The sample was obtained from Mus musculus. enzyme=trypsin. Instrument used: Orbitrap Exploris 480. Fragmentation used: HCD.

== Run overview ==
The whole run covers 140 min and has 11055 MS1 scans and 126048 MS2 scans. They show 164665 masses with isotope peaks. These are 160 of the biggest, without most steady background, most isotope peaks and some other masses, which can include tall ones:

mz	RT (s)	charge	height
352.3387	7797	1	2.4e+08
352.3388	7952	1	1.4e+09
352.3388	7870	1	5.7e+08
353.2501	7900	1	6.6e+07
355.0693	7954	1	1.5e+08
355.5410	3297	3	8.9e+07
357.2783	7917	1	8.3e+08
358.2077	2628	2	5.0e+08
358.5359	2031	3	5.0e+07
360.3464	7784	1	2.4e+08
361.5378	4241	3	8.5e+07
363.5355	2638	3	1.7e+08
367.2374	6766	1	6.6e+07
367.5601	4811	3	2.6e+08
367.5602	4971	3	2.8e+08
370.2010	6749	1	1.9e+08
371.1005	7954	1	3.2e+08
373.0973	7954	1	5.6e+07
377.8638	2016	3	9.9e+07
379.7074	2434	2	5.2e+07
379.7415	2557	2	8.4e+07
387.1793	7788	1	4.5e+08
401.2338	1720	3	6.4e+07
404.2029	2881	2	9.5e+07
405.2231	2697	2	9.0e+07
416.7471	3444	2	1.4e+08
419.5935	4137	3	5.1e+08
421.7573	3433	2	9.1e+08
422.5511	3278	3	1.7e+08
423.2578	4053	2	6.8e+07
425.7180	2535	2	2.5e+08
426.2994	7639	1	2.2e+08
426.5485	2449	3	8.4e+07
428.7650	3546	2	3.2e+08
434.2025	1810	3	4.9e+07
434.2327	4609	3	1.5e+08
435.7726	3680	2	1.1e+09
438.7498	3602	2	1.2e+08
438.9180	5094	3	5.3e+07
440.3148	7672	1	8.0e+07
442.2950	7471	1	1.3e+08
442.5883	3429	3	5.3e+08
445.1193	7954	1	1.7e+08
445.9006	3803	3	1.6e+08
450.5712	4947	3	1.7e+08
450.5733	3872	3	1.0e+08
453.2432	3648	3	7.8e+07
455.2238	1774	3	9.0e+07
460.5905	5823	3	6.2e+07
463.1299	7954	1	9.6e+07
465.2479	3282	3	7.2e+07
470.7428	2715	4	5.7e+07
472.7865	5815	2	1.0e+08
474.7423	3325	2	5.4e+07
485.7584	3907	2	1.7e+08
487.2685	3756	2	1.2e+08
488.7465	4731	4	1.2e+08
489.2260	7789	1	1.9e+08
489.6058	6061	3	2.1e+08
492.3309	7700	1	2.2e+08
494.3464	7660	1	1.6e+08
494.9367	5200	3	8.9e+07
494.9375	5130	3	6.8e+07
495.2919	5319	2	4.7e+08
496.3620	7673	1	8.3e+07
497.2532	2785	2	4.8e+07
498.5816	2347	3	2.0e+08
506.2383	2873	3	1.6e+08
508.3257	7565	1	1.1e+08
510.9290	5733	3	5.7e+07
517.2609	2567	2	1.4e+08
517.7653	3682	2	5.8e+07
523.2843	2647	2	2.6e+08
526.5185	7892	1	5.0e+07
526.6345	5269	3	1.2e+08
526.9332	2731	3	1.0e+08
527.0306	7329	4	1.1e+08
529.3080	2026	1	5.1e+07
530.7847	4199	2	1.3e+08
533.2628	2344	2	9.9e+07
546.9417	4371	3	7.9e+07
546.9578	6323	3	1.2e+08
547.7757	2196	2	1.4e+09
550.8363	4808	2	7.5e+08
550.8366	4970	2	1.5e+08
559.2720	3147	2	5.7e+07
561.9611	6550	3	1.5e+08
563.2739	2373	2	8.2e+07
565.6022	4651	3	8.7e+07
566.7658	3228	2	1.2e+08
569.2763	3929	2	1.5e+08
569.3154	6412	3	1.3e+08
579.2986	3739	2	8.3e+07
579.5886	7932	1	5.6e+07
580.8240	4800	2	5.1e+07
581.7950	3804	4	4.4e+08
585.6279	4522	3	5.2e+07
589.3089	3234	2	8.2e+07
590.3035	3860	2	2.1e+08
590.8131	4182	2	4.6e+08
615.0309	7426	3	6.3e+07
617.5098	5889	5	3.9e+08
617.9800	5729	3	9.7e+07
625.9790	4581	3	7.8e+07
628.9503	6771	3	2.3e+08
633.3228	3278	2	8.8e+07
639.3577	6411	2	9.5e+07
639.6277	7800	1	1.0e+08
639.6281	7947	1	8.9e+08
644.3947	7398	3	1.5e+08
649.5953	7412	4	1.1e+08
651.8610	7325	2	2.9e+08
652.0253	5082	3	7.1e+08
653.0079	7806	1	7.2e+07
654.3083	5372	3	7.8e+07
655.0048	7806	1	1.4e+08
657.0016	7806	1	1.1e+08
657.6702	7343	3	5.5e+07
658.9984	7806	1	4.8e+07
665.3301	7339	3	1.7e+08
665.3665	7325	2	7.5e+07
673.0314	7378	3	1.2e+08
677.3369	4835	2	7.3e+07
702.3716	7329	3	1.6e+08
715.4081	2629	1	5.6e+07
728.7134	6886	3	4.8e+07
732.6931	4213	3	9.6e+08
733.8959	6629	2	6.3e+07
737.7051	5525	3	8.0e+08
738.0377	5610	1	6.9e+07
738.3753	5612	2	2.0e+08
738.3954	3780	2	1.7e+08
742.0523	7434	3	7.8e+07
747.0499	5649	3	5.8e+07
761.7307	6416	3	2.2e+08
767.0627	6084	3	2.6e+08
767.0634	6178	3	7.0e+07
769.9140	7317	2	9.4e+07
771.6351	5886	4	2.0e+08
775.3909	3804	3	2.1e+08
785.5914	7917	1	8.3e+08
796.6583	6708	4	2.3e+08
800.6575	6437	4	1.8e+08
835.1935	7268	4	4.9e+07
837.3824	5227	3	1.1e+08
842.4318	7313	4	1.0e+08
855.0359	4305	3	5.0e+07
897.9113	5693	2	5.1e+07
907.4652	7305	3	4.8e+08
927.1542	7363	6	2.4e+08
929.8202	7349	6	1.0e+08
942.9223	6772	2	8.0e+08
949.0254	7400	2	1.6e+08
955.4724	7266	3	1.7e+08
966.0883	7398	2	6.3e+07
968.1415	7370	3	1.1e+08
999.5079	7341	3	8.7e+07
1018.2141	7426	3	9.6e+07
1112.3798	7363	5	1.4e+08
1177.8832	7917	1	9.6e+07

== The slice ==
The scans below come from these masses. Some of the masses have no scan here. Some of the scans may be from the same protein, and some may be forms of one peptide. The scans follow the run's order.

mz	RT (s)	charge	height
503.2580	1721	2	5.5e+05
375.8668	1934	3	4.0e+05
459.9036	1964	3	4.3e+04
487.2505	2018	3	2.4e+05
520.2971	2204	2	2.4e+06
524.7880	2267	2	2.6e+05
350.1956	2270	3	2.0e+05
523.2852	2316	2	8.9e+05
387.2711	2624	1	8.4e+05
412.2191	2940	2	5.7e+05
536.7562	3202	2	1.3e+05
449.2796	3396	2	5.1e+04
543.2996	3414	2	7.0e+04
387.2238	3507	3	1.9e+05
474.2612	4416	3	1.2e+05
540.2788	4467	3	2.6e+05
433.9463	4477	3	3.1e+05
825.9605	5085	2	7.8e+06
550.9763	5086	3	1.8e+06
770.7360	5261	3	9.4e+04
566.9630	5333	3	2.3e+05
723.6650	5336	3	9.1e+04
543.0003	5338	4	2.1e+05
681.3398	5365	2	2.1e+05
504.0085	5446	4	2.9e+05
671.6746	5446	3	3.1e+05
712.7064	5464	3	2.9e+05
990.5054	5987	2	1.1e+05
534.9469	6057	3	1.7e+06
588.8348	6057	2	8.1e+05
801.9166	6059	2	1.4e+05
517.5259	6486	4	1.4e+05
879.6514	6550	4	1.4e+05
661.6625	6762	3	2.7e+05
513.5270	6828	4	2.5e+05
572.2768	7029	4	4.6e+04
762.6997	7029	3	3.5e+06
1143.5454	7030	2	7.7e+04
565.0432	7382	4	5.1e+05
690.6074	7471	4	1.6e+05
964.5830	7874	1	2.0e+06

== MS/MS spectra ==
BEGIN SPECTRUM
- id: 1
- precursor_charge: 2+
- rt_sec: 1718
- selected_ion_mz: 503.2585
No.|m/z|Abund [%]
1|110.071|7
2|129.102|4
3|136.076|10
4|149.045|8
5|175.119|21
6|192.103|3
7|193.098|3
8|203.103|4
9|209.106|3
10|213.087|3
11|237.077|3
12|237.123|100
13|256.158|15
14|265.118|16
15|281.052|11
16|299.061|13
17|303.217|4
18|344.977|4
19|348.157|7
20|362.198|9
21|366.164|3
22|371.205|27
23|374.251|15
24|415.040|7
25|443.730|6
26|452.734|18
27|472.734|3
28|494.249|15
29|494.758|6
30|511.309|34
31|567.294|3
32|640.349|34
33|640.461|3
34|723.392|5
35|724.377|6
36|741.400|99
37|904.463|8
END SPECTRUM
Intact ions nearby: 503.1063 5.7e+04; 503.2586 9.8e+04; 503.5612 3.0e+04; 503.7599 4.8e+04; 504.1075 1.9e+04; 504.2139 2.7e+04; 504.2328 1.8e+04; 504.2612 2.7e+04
Assignments: 175.119 [y1 +R], 741.400 [y6], 371.205 [y6++], 904.463 [y7 +Y], 452.734 [y7++], 265.118 [b2 +TY], 724.377 [y6-NH3], 237.123 [a2], 494.249 [parent-H2O++], 136.076 [immonium Y]
Likeliest peptide: TYNQVQPR
Confidence in the match: 0.75
Also possible: other, probability 0.25

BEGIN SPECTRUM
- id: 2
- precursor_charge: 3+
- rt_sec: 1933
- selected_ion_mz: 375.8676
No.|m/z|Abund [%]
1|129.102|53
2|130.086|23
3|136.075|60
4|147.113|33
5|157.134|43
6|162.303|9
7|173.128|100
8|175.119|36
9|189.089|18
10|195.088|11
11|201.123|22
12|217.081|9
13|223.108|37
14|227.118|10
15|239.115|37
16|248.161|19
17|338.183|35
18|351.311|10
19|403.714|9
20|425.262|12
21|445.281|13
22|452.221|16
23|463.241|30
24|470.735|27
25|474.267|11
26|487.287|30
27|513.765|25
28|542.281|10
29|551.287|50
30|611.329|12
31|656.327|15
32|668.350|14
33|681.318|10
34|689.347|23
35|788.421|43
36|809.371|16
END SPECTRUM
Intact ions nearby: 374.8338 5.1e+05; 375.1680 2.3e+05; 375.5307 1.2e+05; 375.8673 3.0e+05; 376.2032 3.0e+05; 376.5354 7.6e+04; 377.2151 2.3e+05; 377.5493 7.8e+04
Assignments: 147.113 [y1 +K], 445.281 [y4 +LNA], 689.347 [y6 +ED], 788.421 [y7 +V], 463.241 [y8++ +H], 513.765 [y9++ +T], 201.123 [b2 +VT], 338.183 [b3 +H], 681.318 [b6 +VED], 129.102 [y1-H2O], 130.086 [y1-NH3], 173.128 [a2]
Likeliest peptide: VTHVEDLNAK
Confidence in the match: 0.99
Also possible: nothing close

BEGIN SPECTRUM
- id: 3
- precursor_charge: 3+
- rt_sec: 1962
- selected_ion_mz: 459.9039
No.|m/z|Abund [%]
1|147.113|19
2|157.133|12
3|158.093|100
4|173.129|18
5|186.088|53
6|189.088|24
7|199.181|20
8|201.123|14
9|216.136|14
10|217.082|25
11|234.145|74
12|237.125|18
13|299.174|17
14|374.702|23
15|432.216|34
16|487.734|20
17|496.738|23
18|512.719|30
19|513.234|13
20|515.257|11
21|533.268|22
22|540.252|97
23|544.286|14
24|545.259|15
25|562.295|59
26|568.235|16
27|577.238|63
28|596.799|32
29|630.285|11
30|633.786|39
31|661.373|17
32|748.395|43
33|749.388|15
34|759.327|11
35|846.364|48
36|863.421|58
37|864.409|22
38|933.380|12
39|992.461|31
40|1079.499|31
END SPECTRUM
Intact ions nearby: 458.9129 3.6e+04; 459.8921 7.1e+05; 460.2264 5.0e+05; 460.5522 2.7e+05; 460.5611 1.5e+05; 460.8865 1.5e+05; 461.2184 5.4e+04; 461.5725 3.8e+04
Assignments: 147.113 [y1 +K], 748.395 [y6], 374.702 [y6++], 992.461 [y8 +DE], 496.738 [y8++], 1079.499 [y9 +S], 540.252 [y9++], 596.799 [y10++ +I], 487.734 [y8-H2O++]
Likeliest peptide: GKISDEMEDIIK
Confidence in the match: 0.85
Also possible: other, probability 0.15

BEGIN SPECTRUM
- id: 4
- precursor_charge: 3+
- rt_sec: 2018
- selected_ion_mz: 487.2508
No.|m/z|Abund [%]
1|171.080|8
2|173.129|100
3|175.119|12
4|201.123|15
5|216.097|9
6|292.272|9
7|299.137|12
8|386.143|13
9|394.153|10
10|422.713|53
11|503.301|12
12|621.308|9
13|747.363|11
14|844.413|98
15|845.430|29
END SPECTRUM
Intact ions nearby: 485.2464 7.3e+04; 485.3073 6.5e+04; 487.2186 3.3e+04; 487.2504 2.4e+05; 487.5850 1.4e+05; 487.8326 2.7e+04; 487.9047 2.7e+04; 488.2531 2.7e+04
Assignments: 175.119 [y1 +R], 747.363 [y6], 844.413 [y7 +P], 422.713 [y7++], 201.123 [b2 +TV], 621.308 [y11-H2O++], 173.129 [a2], 216.097 [int(QS)]
Likeliest peptide: TVQSTVPEDAEKR
Confidence in the match: 0.90
Also possible: nothing close

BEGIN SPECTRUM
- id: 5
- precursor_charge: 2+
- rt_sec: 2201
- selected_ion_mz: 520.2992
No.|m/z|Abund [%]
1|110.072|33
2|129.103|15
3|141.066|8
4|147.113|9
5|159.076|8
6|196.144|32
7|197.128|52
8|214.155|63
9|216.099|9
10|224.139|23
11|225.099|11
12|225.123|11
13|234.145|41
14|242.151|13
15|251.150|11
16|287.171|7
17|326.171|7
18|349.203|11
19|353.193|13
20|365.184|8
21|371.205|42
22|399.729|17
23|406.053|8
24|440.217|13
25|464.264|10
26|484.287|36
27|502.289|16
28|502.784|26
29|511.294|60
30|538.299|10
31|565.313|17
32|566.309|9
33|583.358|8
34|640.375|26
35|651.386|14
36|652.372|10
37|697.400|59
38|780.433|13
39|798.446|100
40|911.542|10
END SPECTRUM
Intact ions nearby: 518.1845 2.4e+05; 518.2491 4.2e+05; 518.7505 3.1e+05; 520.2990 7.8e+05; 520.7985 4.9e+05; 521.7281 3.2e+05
Assignments: 147.113 [y1 +K], 234.145 [y2 +S], 371.205 [y3 +H], 484.287 [y4 +L], 583.358 [y5 +V], 640.375 [y6 +G], 697.400 [y7 +G], 349.203 [y7++], 798.446 [y8 +T], 399.729 [y8++], 911.542 [y9 +L], 242.151 [b2 +QL], 129.103 [y1-H2O], 353.193 [y3-H2O], 780.433 [y8-H2O], 224.139 [b2-H2O], 225.123 [b2-NH3], 326.171 [b3-NH3], 440.217 [b5-NH3], 538.299 [b6-H2O], 651.386 [b7-H2O], 652.372 [b7-NH3], 214.155 [a2], 511.294 [parent-H2O++], 141.066 [int(TG-H2O)], 159.076 [int(TG)], 216.099 [int(TGG)], 225.099 [int(HS)], 251.150 [int(LH)], 110.072 [immonium H]
Likeliest peptide: QLTGGVLHSK
Confidence in the match: 0.99
Also possible: nothing close

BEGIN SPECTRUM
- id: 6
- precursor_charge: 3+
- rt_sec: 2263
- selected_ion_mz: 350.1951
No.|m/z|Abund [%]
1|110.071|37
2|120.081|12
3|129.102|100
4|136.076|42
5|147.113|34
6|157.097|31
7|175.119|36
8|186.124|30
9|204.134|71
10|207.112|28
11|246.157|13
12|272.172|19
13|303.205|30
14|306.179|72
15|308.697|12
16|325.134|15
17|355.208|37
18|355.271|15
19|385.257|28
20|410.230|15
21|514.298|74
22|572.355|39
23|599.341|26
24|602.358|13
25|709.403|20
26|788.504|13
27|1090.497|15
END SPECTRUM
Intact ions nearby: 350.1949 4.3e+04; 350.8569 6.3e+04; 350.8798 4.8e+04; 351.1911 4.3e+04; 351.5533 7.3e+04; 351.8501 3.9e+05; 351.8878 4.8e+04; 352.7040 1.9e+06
Assignments: 147.113 [y1 +K], 204.134 [y2 +G], 303.205 [y3 +V], 355.271 [b3 +KLI], 599.341 [b5 +DE], 129.102 [y1-H2O], 186.124 [y2-H2O]
Likeliest peptide: KLIDEM(+15.99)VGK
Confidence in the match: 0.99
Also possible: nothing close

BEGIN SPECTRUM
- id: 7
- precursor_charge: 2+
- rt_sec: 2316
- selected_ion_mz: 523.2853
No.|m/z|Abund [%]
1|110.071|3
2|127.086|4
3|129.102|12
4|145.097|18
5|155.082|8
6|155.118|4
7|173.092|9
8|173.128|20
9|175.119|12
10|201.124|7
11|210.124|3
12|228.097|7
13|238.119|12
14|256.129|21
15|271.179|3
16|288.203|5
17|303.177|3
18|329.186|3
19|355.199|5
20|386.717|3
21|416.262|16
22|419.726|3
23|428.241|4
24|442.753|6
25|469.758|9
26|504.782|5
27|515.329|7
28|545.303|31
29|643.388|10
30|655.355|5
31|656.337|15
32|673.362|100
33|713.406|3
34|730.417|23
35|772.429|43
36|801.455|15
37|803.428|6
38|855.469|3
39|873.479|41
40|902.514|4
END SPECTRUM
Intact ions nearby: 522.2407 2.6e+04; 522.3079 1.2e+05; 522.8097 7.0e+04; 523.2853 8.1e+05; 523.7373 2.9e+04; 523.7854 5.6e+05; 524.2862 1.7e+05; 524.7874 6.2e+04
Assignments: 175.119 [y1 +R], 288.203 [y2 +L], 416.262 [y3 +Q], 545.303 [y4 +E], 673.362 [y5 +Q], 772.429 [y6 +V], 386.717 [y6++], 873.479 [y7 +T], 173.092 [b2 +AT], 271.179 [y2-NH3], 655.355 [y5-H2O], 656.337 [y5-NH3], 855.469 [y7-H2O], 428.241 [y7-H2O++], 155.082 [b2-H2O], 256.129 [b3-H2O], 355.199 [b4-H2O], 145.097 [a2], 173.128 [int(TV-CO)], 201.124 [int(TV)]
Likeliest peptide: ATTVQEQLR
Confidence in the match: 0.99
Also possible: nothing close

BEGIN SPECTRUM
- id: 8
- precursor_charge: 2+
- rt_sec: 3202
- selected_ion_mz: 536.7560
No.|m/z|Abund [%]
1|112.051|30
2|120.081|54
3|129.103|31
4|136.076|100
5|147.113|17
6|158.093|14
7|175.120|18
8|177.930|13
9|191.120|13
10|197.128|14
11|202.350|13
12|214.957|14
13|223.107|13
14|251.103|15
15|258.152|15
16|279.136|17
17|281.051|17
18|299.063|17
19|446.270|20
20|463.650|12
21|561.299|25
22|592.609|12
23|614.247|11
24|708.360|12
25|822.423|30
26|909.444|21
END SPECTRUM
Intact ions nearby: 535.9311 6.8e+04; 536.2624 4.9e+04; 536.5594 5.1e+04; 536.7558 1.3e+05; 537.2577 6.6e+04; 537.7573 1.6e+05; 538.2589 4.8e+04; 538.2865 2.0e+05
Assignments: 175.120 [y1 +R], 446.270 [y4 +VAT], 561.299 [y5 +D], 708.360 [y6 +F], 822.423 [y7 +N], 909.444 [y8 +S], 251.103 [b2 +YS], 158.093 [y1-NH3], 258.152 [y2-H2O], 223.107 [a2], 120.081 [immonium F], 136.076 [immonium Y]
Likeliest peptide: YSNFDVATR
Confidence in the match: 0.99
Also possible: nothing close

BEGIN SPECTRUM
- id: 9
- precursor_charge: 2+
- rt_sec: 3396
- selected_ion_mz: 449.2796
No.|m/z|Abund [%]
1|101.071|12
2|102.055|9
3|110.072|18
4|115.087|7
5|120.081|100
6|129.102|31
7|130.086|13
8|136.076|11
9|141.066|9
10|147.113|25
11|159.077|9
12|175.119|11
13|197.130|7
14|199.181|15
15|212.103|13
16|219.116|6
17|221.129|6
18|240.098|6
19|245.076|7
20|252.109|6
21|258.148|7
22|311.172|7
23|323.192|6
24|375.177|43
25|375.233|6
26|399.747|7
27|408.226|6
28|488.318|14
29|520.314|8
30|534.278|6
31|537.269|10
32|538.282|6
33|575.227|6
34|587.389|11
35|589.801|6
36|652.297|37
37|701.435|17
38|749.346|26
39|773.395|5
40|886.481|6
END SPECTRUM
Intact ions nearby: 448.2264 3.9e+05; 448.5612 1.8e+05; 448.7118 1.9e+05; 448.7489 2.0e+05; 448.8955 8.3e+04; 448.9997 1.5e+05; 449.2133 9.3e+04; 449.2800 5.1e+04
Assignments: 175.119 [y1 +R], 375.233 [y3 +VT], 488.318 [y4 +I], 587.389 [y5 +V], 701.435 [y6 +N], 399.747 [y7++ +P], 197.130 [b2 +VP], 311.172 [b3 +N]
Likeliest peptide: VPNVIVTR
Confidence in the match: 0.90
Also possible: nothing close

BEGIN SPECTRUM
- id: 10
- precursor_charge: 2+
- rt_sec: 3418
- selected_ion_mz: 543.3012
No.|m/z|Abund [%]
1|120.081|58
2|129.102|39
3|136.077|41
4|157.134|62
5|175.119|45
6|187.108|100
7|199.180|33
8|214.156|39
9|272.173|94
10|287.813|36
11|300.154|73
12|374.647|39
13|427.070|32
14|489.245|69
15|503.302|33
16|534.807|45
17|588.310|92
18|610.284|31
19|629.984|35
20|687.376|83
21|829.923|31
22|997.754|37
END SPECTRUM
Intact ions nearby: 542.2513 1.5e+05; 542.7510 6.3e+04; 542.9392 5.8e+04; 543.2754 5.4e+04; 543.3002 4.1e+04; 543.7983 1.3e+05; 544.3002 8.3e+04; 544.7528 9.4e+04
Assignments: 175.119 [y1 +R], 489.245 [y5], 588.310 [y6 +V], 687.376 [y7 +V], 300.154 [b3 +LAD], 157.134 [a2]
Likeliest peptide: LADVVVGAEGR
Confidence in the match: 0.99
Also possible: nothing close

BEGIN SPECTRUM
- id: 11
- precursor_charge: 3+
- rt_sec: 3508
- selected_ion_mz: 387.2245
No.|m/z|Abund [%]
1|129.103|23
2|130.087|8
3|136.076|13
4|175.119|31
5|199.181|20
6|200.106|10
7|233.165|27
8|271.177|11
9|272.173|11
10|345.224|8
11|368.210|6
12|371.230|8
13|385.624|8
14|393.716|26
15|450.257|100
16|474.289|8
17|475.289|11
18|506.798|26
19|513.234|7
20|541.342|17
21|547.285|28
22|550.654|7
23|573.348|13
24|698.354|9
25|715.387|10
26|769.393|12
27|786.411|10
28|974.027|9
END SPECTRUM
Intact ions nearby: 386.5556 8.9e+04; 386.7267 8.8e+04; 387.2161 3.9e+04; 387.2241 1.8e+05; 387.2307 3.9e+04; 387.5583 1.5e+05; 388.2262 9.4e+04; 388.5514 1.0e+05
Assignments: 175.119 [y1 +R], 272.173 [y2 +P], 715.387 [y6], 393.716 [y7++ +A], 450.257 [y8++ +I], 506.798 [y9++ +L], 698.354 [y6-NH3], 769.393 [y7-NH3], 233.165 [a2]
Likeliest peptide: FLIATGERPR
Confidence in the match: 0.99
Also possible: nothing close

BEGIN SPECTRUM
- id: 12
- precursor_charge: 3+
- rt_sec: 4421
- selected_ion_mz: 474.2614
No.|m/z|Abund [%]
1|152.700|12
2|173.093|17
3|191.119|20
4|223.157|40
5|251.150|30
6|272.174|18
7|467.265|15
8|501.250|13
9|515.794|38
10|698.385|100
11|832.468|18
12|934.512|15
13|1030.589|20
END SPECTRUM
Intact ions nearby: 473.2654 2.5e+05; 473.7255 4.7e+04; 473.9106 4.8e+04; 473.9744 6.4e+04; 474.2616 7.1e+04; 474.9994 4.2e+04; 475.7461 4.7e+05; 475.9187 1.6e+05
Assignments: 832.468 [y7], 467.265 [y8++ +T], 1030.589 [y9 +P], 515.794 [y9++], 173.093 [b2 +AT]
Likeliest peptide: ATAFPTEVKDLTK
Confidence in the match: 0.90
Also possible: nothing close

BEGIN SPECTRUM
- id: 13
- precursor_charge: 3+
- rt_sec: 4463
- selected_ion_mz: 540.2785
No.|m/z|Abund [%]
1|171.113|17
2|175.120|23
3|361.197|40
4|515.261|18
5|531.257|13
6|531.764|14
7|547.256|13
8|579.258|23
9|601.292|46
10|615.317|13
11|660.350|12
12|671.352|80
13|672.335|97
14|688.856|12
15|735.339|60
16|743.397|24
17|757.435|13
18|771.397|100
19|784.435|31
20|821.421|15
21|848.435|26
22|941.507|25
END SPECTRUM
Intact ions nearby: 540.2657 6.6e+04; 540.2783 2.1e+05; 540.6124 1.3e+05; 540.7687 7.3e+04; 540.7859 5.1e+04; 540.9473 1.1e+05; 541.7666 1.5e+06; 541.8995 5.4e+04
Assignments: 175.120 [y1 +R], 579.258 [y5], 735.339 [y7 +GV], 848.435 [y8 +L], 601.292 [b5], 672.335 [b6 +A], 771.397 [b7 +V], 941.507 [b9 +LG], 515.261 [y5-CH4SO], 671.352 [y7-CH4SO], 784.435 [y8-CH4SO], 615.317 [y12-NH3++], 171.113 [int(AV)]
Likeliest peptide: TRDLDAVLGVM(+15.99)EGAR
Confidence in the match: 0.99
Also possible: nothing close

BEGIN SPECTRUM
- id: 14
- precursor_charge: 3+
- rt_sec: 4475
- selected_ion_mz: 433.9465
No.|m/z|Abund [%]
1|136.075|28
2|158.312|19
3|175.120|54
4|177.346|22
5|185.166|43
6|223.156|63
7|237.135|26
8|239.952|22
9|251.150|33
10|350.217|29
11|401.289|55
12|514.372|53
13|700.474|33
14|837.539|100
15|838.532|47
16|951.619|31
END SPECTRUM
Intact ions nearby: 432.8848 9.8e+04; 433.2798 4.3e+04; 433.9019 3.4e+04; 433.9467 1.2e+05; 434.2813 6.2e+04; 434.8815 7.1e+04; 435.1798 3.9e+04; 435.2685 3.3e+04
Assignments: 175.120 [y1 +R], 401.289 [y3 +IL], 514.372 [y4 +I], 700.474 [y6 +SV], 837.539 [y7 +H], 350.217 [b3 +IVH], 185.166 [a2], 223.156 [int(HI-CO)], 237.135 [int(VH)], 251.150 [int(HI)]
Likeliest peptide: IVHIHSVIILR
Confidence in the match: 0.99
Also possible: nothing close

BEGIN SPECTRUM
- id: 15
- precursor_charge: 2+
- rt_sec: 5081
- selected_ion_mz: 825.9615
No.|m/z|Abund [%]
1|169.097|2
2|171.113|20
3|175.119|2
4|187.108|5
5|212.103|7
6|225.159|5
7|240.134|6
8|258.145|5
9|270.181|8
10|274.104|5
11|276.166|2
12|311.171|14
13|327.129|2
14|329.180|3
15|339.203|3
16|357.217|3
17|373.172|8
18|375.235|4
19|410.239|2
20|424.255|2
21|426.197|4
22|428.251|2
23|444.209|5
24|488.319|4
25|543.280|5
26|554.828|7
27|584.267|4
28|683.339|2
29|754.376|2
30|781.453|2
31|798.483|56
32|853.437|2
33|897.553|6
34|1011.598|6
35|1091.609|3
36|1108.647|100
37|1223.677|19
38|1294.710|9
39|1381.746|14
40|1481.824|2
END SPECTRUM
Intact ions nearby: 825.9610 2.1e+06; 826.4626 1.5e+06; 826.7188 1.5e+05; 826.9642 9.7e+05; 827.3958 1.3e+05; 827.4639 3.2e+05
Compared with scan 9, this peptide measures about 753.36 Da heavier. The peaks in common include scan 9's y1, y3 and y4.
Assignments: 175.119 [y1 +R], 276.166 [y2 +T], 375.235 [y3 +V], 488.319 [y4 +I], 798.483 [y7 +PNV], 897.553 [y8 +V], 1011.598 [y9 +N], 1108.647 [y10 +P], 554.828 [y10++], 1223.677 [y11 +D], 1294.710 [y12 +A], 1381.746 [y13 +S], 171.113 [b2 +VA], 270.181 [b3 +V], 357.217 [b4 +S], 428.251 [b5 +A], 543.280 [b6 +D], 754.376 [b8 +PN], 853.437 [b9 +V], 781.453 [y7-NH3], 1091.609 [y10-NH3], 339.203 [b4-H2O], 410.239 [b5-H2O], 169.097 [int(VS-H2O)], 187.108 [int(VS)], 212.103 [int(PN)], 240.134 [int(AVS-H2O)], 258.145 [int(AVS)], 274.104 [int(SAD)], 311.171 [int(PNV)], 327.129 [int(DPN)], 329.180 [int(AVSA)], 373.172 [int(VSAD)], 424.255 [int(PNVI)], 426.197 [int(DPNV)]
Likeliest peptide: VAVSADPNVPNVIVTR
Confidence in the match: 0.99
Also possible: nothing close

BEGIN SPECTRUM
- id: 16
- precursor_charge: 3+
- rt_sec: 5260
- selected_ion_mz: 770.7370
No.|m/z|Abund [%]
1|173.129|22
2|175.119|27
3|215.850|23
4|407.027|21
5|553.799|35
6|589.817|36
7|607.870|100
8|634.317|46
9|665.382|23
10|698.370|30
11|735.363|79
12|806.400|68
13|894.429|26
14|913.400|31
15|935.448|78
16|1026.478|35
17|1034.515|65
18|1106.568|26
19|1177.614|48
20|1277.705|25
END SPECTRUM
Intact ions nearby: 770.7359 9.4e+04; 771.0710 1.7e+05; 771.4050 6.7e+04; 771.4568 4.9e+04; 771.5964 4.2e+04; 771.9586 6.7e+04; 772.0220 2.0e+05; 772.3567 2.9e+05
Assignments: 175.119 [y1 +R], 634.317 [y6], 735.363 [y7 +T], 806.400 [y8 +A], 935.448 [y9 +E], 1034.515 [y10 +V], 1106.568 [b10], 553.799 [b10++], 1177.614 [b11 +A]
Likeliest peptide: LVQHILGTEDAVVEATSSDAVR
Confidence in the match: 0.90
Also possible: nothing close

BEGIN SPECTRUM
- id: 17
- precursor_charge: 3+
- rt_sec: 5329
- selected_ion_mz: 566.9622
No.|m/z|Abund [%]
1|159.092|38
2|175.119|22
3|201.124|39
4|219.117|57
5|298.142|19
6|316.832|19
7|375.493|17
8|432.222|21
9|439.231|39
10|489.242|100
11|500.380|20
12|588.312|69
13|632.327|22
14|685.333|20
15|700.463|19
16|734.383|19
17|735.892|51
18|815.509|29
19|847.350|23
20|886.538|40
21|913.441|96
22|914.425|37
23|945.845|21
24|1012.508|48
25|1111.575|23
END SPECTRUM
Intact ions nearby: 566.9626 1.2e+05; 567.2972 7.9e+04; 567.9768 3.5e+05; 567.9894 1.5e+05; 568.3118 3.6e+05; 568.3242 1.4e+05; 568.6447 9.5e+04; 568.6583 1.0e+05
Against scan 10, this peptide measures about 613.28 Da heavier. The peaks in common include that scan's y1, y5 and y6. Shifted by that mass: that scan's b3 to 913.441 (b9 here).
Assignments: 175.119 [y1 +R], 432.222 [y4 +AEG], 489.242 [y5 +G], 588.312 [y6 +V], 735.892 [y15++], 913.441 [b9], 1012.508 [b10 +V], 1111.575 [b11 +V], 734.383 [b15++], 201.124 [a2]
Likeliest peptide: DLGGDRLADVVVGAEGR
Confidence in the match: 0.99
Also possible: nothing close

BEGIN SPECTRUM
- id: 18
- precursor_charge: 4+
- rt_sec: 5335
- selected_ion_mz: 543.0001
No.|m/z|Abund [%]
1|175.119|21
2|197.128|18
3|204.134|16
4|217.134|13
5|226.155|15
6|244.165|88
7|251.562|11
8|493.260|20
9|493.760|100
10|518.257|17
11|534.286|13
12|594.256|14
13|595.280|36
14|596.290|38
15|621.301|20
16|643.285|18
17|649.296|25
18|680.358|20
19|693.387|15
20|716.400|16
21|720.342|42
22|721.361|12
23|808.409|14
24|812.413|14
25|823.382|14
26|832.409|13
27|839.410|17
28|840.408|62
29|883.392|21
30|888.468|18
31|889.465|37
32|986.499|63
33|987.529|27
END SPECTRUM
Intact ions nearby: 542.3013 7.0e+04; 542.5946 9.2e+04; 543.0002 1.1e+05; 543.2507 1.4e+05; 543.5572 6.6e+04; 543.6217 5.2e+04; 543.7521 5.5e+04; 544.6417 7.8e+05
Assignments: 175.119 [y1 +R], 649.296 [y5], 720.342 [y6 +A], 883.392 [y7 +Y], 594.256 [y14+++], 643.285 [y15+++ +F], 518.257 [b4]
Likeliest peptide: QLFERDWSSHYAMDLDR
Confidence in the match: 0.90
Also possible: nothing close

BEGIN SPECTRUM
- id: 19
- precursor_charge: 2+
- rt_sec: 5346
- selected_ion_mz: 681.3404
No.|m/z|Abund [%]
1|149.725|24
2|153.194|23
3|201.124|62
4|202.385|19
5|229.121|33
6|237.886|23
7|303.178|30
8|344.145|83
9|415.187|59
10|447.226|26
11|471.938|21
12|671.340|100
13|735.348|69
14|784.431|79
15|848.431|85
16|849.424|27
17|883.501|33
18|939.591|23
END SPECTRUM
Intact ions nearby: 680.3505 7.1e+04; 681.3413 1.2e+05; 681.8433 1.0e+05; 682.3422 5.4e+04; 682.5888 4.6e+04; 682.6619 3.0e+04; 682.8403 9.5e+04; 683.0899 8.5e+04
Against scan 13, the neutral mass is about 257.15 Da lighter. The peaks in common include scan 13's y7 and y8. Moved by the same mass: that scan's b5 to 344.145 (b3 here), b6 to 415.187 (b4 here).
Assignments: 303.178 [y3 +GAR], 735.348 [y7], 848.431 [y8 +L], 229.121 [b2 +DL], 344.145 [b3 +D], 415.187 [b4 +A], 784.431 [y8-CH4SO], 883.501 [y9-CH4SO], 201.124 [a2]
Likeliest peptide: DLDAVLGVM(+15.99)EGAR
Confidence in the match: 0.99
Also possible: nothing close

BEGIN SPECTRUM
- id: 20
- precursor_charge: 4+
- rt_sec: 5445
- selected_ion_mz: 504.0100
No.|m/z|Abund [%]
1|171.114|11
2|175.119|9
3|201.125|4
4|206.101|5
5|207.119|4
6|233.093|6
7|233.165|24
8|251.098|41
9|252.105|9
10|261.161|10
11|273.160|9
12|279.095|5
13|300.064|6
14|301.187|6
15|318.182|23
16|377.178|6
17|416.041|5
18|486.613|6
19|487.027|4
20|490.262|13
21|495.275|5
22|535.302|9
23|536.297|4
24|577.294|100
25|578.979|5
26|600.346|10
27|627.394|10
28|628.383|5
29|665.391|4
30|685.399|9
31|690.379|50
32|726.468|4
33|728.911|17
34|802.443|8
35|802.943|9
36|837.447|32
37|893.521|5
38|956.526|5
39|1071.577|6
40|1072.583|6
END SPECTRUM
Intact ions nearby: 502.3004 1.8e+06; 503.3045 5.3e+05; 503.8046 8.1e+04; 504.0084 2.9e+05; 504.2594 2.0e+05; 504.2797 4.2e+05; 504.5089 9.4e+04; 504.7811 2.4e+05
Assignments: 301.187 [y3 +PGK], 627.394 [y6 +GRL], 726.468 [y7 +V], 1071.577 [y10 +DET], 536.297 [y10++], 600.346 [y11++ +K], 685.399 [y13++ +GL], 728.911 [y14++ +S], 802.443 [y15++ +F], 535.302 [y15+++], 578.979 [y16+++ +M], 279.095 [b2 +DY], 251.098 [a2], 802.943 [y15++ isotope], 1072.583 [y10 isotope]
Likeliest peptide: DYMFSGLKDETVGRLPGK
Confidence in the match: 0.99
Also possible: nothing close

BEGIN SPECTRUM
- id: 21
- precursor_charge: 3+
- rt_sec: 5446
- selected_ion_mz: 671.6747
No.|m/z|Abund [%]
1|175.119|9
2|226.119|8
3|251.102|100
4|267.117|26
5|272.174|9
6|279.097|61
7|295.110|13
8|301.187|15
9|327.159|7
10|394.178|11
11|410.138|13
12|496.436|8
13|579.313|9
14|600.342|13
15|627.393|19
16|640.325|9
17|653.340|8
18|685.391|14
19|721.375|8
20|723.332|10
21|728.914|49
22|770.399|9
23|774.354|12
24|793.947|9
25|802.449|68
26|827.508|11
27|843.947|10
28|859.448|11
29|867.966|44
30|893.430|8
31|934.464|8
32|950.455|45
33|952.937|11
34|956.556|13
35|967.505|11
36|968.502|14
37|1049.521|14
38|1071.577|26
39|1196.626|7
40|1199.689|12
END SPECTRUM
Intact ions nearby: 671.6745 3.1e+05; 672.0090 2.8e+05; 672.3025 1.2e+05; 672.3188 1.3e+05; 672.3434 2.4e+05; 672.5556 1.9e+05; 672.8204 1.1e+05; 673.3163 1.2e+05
The same neutral mass as scan 20, at another charge and at about the same time. The peaks in common include scan 20's b2, y3, y6, y10, y11++, y13++, y14++ and y15++.
Assignments: 301.187 [y3 +PGK], 627.393 [y6 +GRL], 827.508 [y8 +TV], 956.556 [y9 +E], 1071.577 [y10 +D], 1199.689 [y11 +K], 600.342 [y11++], 685.391 [y13++ +GL], 728.914 [y14++ +S], 802.449 [y15++ +F], 867.966 [y16++ +M], 279.097 [b2 +DY], 410.138 [b3 +M], 859.448 [y16-NH3++], 251.102 [a2]
Likeliest peptide: DYMFSGLKDETVGRLPGK
Confidence in the match: 0.99
Also possible: nothing close
Likely also present: M(+15.99)FVGGLSWDTSK, charge 2, m/z 672.32; its peaks: 295.110 [b2], 394.178 [b3], 723.332 [y6], 950.455 [y9], 1049.521 [y10]

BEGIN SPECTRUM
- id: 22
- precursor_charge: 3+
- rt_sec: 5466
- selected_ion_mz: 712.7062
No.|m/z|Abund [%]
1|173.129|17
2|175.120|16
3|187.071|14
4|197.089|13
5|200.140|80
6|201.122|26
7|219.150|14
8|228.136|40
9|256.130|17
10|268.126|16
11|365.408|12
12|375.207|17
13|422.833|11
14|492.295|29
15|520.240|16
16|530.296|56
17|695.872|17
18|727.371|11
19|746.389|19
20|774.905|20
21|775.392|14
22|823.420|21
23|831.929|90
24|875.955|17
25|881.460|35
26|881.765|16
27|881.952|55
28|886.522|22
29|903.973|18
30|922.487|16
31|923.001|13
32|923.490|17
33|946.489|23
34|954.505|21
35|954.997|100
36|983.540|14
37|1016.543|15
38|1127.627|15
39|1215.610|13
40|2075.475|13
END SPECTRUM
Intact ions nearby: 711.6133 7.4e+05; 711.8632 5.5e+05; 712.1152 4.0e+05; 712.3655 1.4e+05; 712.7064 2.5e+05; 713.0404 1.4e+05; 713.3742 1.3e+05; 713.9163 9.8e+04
Assignments: 175.120 [y1 +R], 695.872 [y13++], 774.905 [y15++ +GT], 831.929 [y16++ +N], 881.460 [y17++ +V], 954.997 [y18++ +F], 228.136 [b2 +NI], 375.207 [b3 +F], 746.389 [b7], 823.420 [y16-NH3++], 946.489 [y18-NH3++], 200.140 [a2], 187.071 [int(GE)]
Likeliest peptide: NIFVNGTTGEGLSLSVSERR
Confidence in the match: 0.90
Also possible: nothing close

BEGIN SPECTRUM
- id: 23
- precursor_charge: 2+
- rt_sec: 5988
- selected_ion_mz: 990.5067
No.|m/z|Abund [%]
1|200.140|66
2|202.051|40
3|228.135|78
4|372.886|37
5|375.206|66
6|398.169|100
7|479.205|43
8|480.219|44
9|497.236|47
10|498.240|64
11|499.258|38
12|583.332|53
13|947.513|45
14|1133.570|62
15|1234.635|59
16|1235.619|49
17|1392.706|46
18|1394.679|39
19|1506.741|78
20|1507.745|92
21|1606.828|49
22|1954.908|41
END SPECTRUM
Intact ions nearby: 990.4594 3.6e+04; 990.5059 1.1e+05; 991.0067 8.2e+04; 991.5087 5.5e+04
Assignments: 947.513 [y9], 1133.570 [y11 +GE], 1234.635 [y12 +T], 1392.706 [y14 +GT], 1506.741 [y15 +N], 228.135 [b2 +NI], 375.206 [b3 +F], 200.140 [a2], 1507.745 [y15 isotope]
Likeliest peptide: NIFVNGTTGEGLSLSVSER
Confidence in the match: 0.90
Also possible: nothing close

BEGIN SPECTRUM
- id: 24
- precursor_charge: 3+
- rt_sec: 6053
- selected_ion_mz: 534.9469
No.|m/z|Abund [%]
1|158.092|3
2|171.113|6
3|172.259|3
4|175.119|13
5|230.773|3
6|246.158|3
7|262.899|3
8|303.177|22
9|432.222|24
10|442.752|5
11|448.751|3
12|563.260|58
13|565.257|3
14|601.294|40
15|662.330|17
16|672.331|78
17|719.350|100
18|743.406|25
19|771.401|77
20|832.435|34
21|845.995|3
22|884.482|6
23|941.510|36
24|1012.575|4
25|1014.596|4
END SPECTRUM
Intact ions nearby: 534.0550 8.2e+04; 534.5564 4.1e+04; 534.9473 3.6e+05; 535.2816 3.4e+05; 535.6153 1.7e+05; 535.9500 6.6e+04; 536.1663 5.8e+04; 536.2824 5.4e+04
Against scan 13, the neutral mass is about 15.99 Da lighter. Shared peaks include that scan's b5, b6, b7, b9 and y1. Shifted by that mass: that scan's y5 to 563.260, y7 to 719.350, y8 to 832.435.
Assignments: 175.119 [y1 +R], 246.158 [y2 +A], 303.177 [y3 +G], 432.222 [y4 +E], 563.260 [y5 +M], 662.330 [y6 +V], 719.350 [y7 +G], 832.435 [y8 +L], 601.294 [b5], 672.331 [b6 +A], 771.401 [b7 +V], 884.482 [b8 +L], 442.752 [b8++], 941.510 [b9 +G], 158.092 [y1-NH3], 743.406 [a7], 171.113 [int(AV)]
Likeliest peptide: TRDLDAVLGVMEGAR
Confidence in the match: 0.99
Also possible: nothing close

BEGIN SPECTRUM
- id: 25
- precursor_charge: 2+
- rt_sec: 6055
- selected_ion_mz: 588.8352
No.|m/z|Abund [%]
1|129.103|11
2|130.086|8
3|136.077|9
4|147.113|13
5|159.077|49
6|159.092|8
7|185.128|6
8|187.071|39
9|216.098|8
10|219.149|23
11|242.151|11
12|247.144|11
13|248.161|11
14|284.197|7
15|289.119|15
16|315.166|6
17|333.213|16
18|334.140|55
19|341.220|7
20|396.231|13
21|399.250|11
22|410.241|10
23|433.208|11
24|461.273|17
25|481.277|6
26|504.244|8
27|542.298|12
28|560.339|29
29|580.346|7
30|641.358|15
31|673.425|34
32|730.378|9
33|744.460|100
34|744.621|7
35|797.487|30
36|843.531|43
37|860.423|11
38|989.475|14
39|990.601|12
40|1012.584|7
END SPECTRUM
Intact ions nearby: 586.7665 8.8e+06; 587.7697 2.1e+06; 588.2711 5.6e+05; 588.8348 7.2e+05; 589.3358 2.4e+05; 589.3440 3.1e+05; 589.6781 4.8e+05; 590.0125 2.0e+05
Assignments: 147.113 [y1 +K], 333.213 [y3 +SV], 461.273 [y4 +Q], 560.339 [y5 +V], 673.425 [y6 +I], 744.460 [y7 +A], 843.531 [y8 +V], 990.601 [y9 +F], 187.071 [b2 +DA], 334.140 [b3 +F], 433.208 [b4 +V], 504.244 [b5 +A], 129.103 [y1-H2O], 130.086 [y1-NH3], 159.077 [a2], 185.128 [int(AI)], 216.098 [int(QS)], 219.149 [int(FV-CO)], 247.144 [int(FV)], 284.197 [int(VAI)], 315.166 [int(VQS)]
Likeliest peptide: DAFVAIVQSVK
Confidence in the match: 0.99
Also possible: nothing close
Likely also present: LQVSNVLSQPLAQAAVK, charge 3, m/z 589.34; its peaks: 242.151 [b2], 341.220 [b3], 641.358 [b6], 797.487 [y8], 1012.584 [y10]

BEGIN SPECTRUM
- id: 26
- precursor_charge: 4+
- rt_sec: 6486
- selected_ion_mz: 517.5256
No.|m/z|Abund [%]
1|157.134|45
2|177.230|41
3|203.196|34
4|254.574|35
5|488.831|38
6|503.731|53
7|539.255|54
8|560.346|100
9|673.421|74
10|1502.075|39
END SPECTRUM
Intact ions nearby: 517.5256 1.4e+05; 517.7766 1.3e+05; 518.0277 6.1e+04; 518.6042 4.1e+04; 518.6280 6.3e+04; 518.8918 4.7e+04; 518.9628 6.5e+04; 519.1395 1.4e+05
Assignments: 560.346 [y5], 673.421 [y6 +I], 503.731 [b9++], 539.255 [b10++ +A]
Likeliest peptide: KEM(+15.99)SGDVKDAFVAIVQSVK
Confidence in the match: 0.60
Also possible: other, probability 0.40

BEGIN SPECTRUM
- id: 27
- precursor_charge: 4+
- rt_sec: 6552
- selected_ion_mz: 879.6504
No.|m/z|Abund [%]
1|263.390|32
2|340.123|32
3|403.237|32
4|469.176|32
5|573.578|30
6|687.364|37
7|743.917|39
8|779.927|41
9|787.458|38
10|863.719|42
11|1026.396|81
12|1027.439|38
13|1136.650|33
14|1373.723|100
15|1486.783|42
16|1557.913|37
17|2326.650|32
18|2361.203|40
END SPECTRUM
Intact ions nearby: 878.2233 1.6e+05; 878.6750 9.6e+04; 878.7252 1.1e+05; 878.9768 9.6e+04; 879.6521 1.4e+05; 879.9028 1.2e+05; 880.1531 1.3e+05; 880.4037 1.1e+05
Assignments: 787.458 [y6], 1373.723 [y11], 687.364 [y11++], 1486.783 [y12 +I], 743.917 [y12++], 340.123 [b3 +DSH], 469.176 [b4 +E], 1026.396 [b8]
Likeliest peptide: DSHEEWNQMQSQEEEAAITEQDLELIKER
Confidence in the match: 0.60
Also possible: other, probability 0.40

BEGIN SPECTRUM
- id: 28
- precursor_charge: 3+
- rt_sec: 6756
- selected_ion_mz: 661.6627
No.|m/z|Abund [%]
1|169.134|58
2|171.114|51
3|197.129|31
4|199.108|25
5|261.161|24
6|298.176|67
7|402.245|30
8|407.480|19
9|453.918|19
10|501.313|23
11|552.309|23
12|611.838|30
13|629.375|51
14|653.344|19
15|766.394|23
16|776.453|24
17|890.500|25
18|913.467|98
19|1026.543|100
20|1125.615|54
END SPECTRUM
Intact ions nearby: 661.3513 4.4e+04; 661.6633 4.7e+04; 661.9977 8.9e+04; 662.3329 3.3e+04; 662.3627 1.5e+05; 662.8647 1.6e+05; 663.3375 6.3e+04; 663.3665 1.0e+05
Assignments: 402.245 [y3 +VQR], 501.313 [y4 +V], 629.375 [y5 +Q], 776.453 [y6 +F], 890.500 [y7 +N]
Likeliest peptide: LMNDFSSALNNFQVVQR
Confidence in the match: 0.90
Also possible: nothing close

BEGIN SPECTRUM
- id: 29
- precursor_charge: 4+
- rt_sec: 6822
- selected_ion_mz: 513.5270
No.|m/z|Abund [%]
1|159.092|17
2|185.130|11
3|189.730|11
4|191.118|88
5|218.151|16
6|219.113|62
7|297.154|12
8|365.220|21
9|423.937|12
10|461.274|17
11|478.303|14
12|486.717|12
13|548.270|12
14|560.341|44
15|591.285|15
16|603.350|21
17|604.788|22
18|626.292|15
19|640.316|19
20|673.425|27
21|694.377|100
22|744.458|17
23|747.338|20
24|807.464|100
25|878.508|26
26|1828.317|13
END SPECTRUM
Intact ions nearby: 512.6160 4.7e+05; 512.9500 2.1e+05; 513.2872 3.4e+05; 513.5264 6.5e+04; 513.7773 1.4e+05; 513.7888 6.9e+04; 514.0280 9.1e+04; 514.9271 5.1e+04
Compared with scan 25, the neutral mass is about 874.42 Da heavier. The peaks in common include that scan's y4, y5, y6 and y7.
Assignments: 461.274 [y4], 560.341 [y5 +V], 673.425 [y6 +I], 744.458 [y7 +A], 747.338 [b7], 604.788 [b11++]
Likeliest peptide: KEMSGDVKDAFVAIVQSVK
Confidence in the match: 0.90
Also possible: nothing close

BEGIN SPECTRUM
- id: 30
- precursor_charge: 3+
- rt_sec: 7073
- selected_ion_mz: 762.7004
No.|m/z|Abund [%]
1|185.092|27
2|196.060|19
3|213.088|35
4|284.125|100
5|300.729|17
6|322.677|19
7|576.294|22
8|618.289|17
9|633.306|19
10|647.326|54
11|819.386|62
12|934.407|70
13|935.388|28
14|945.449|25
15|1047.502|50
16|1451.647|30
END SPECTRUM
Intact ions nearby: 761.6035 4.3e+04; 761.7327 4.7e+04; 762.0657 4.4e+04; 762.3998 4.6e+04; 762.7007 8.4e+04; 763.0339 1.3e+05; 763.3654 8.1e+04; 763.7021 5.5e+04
Assignments: 576.294 [y4], 647.326 [y5 +A], 819.386 [y7 +GD], 934.407 [y8 +D], 1047.502 [y9 +L], 1451.647 [y12 +EQF], 945.449 [y15++ +YFK], 213.088 [b2 +DP], 284.125 [b3 +A], 185.092 [a2]
Likeliest peptide: DPAIYFKEQFLDGDAWTNR
Confidence in the match: 0.99
Also possible: nothing close

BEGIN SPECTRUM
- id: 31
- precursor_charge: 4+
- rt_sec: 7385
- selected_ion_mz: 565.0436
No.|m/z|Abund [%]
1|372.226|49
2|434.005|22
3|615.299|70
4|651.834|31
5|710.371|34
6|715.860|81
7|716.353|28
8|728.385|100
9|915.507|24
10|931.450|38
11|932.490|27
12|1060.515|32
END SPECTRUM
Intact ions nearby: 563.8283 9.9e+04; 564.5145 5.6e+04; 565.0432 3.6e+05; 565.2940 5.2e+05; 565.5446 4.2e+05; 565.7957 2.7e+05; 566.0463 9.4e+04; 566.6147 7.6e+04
Assignments: 372.226 [y3 +PQK], 1060.515 [y8], 651.834 [y10++ +IE], 715.860 [y12++ +GA], 615.299 [b5], 728.385 [b6 +L], 710.371 [b6-H2O]
Likeliest peptide: KELDELVGAIEEHFFQPQK
Confidence in the match: 0.90
Also possible: nothing close

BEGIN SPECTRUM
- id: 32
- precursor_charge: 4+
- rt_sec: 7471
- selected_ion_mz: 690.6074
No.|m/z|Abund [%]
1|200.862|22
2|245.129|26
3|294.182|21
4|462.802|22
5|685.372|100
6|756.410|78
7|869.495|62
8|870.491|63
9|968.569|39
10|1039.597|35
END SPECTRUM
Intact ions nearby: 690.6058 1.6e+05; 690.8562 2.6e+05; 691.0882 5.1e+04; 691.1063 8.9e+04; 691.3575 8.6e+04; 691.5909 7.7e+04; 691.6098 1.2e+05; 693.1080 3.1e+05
Assignments: 294.182 [y2 +FK], 685.372 [y5 +PFF], 756.410 [y6 +A], 869.495 [y7 +I], 968.569 [y8 +V], 1039.597 [y9 +A], 245.129 [int(PF)], 870.491 [y7 isotope]
Likeliest peptide: ESQELAQHAAEIGADGIAVIAPFFFK
Confidence in the match: 0.60
Also possible: other, probability 0.40

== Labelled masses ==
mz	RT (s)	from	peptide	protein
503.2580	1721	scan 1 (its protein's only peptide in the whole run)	TYNQVQPR (uncertain)	Slc35a3, if the peptide is right (rests on one peptide)
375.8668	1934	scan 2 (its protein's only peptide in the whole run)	VTHVEDLNAK	Tnip2 (rests on one peptide)
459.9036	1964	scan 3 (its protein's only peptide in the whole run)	GKISDEMEDIIK	Ggct (rests on one peptide)
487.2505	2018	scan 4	TVQSTVPEDAEKR	Dock11
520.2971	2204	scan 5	QLTGGVLHSK	Pld4
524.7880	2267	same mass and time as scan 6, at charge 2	KLIDEM(+15.99)VGK	Rp2
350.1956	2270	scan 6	KLIDEM(+15.99)VGK	Rp2
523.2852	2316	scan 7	ATTVQEQLR	Pld4
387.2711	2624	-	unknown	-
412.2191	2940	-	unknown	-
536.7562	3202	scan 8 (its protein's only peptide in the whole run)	YSNFDVATR	Ids (rests on one peptide)
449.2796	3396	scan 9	VPNVIVTR	Arhgdia
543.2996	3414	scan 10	LADVVVGAEGR	Itgal
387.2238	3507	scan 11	FLIATGERPR	Txnrd1
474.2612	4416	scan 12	ATAFPTEVKDLTK	Dock11
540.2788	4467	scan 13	TRDLDAVLGVM(+15.99)EGAR	Pld4
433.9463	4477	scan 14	IVHIHSVIILR	Brcc3 (or a close relative)
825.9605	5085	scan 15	VAVSADPNVPNVIVTR	Arhgdia
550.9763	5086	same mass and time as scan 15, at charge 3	VAVSADPNVPNVIVTR	Arhgdia
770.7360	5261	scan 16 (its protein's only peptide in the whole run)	LVQHILGTEDAVVEATSSDAVR	Aagab (rests on one peptide)
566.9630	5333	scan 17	DLGGDRLADVVVGAEGR	Itgal
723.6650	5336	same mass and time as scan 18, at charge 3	QLFERDWSSHYAMDLDR	Pld4
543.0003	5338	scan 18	QLFERDWSSHYAMDLDR	Pld4
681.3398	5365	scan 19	DLDAVLGVM(+15.99)EGAR	Pld4
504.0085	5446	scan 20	DYMFSGLKDETVGRLPGK	Rp2
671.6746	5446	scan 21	DYMFSGLKDETVGRLPGK	Rp2
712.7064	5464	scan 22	NIFVNGTTGEGLSLSVSERR	Npl
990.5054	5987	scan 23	NIFVNGTTGEGLSLSVSER	Npl
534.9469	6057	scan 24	TRDLDAVLGVMEGAR	Pld4
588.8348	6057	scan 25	DAFVAIVQSVK	Anxa6
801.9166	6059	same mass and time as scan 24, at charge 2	TRDLDAVLGVMEGAR	Pld4
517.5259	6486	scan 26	KEM(+15.99)SGDVKDAFVAIVQSVK (uncertain)	Anxa6, if the peptide is right
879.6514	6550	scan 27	DSHEEWNQMQSQEEEAAITEQDLELIKER (uncertain)	Stx12, if the peptide is right
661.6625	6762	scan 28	LMNDFSSALNNFQVVQR	Stx12
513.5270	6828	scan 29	KEMSGDVKDAFVAIVQSVK	Anxa6
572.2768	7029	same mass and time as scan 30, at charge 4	DPAIYFKEQFLDGDAWTNR	Calr
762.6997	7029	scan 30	DPAIYFKEQFLDGDAWTNR	Calr
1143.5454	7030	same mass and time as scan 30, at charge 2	DPAIYFKEQFLDGDAWTNR	Calr
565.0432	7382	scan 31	KELDELVGAIEEHFFQPQK	Pgm2
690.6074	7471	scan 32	ESQELAQHAAEIGADGIAVIAPFFFK (uncertain)	Npl, if the peptide is right
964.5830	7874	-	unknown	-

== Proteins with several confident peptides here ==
- Scans 4 and 12: 2 peptides of Dedicator of cytokinesis protein 11 (Dock11, A2AF47). These scans cover residues 83-95 and 1566-1578 of its 2073 residues.
- Scans 5, 7, 13, 18, 19 and 24: 5 peptides of 5'-3' exonuclease PLD4 (Pld4, Q8BG07). These scans cover residues 205-214, 316-330 and 469-494 of its 503 residues.
- Scans 6, 20 and 21: 2 peptides of Protein XRP2 (Rp2, Q9EPK2). These scans cover residues 36-53 and 249-257 of its 347 residues.
- Scans 9 and 15: 2 peptides of Rho GDP-dissociation inhibitor 1 (Arhgdia, Q99PT1). These scans cover residues 59-74 of its 204 residues.
- Scans 10 and 17: 2 peptides of Integrin alpha-L (Itgal, P24063). These scans cover residues 588-604 of its 1162 residues.
- Scans 22 and 23: 2 peptides of N-acetylneuraminate lyase (Npl, Q9DCJ9). These scans cover residues 45-64 of its 320 residues. Scan 32 may belong here too.
- Scans 25 and 29: 2 peptides of Annexin A6 (Anxa6, P14824). These scans cover residues 580-598 of its 673 residues. Scan 26 may belong here too.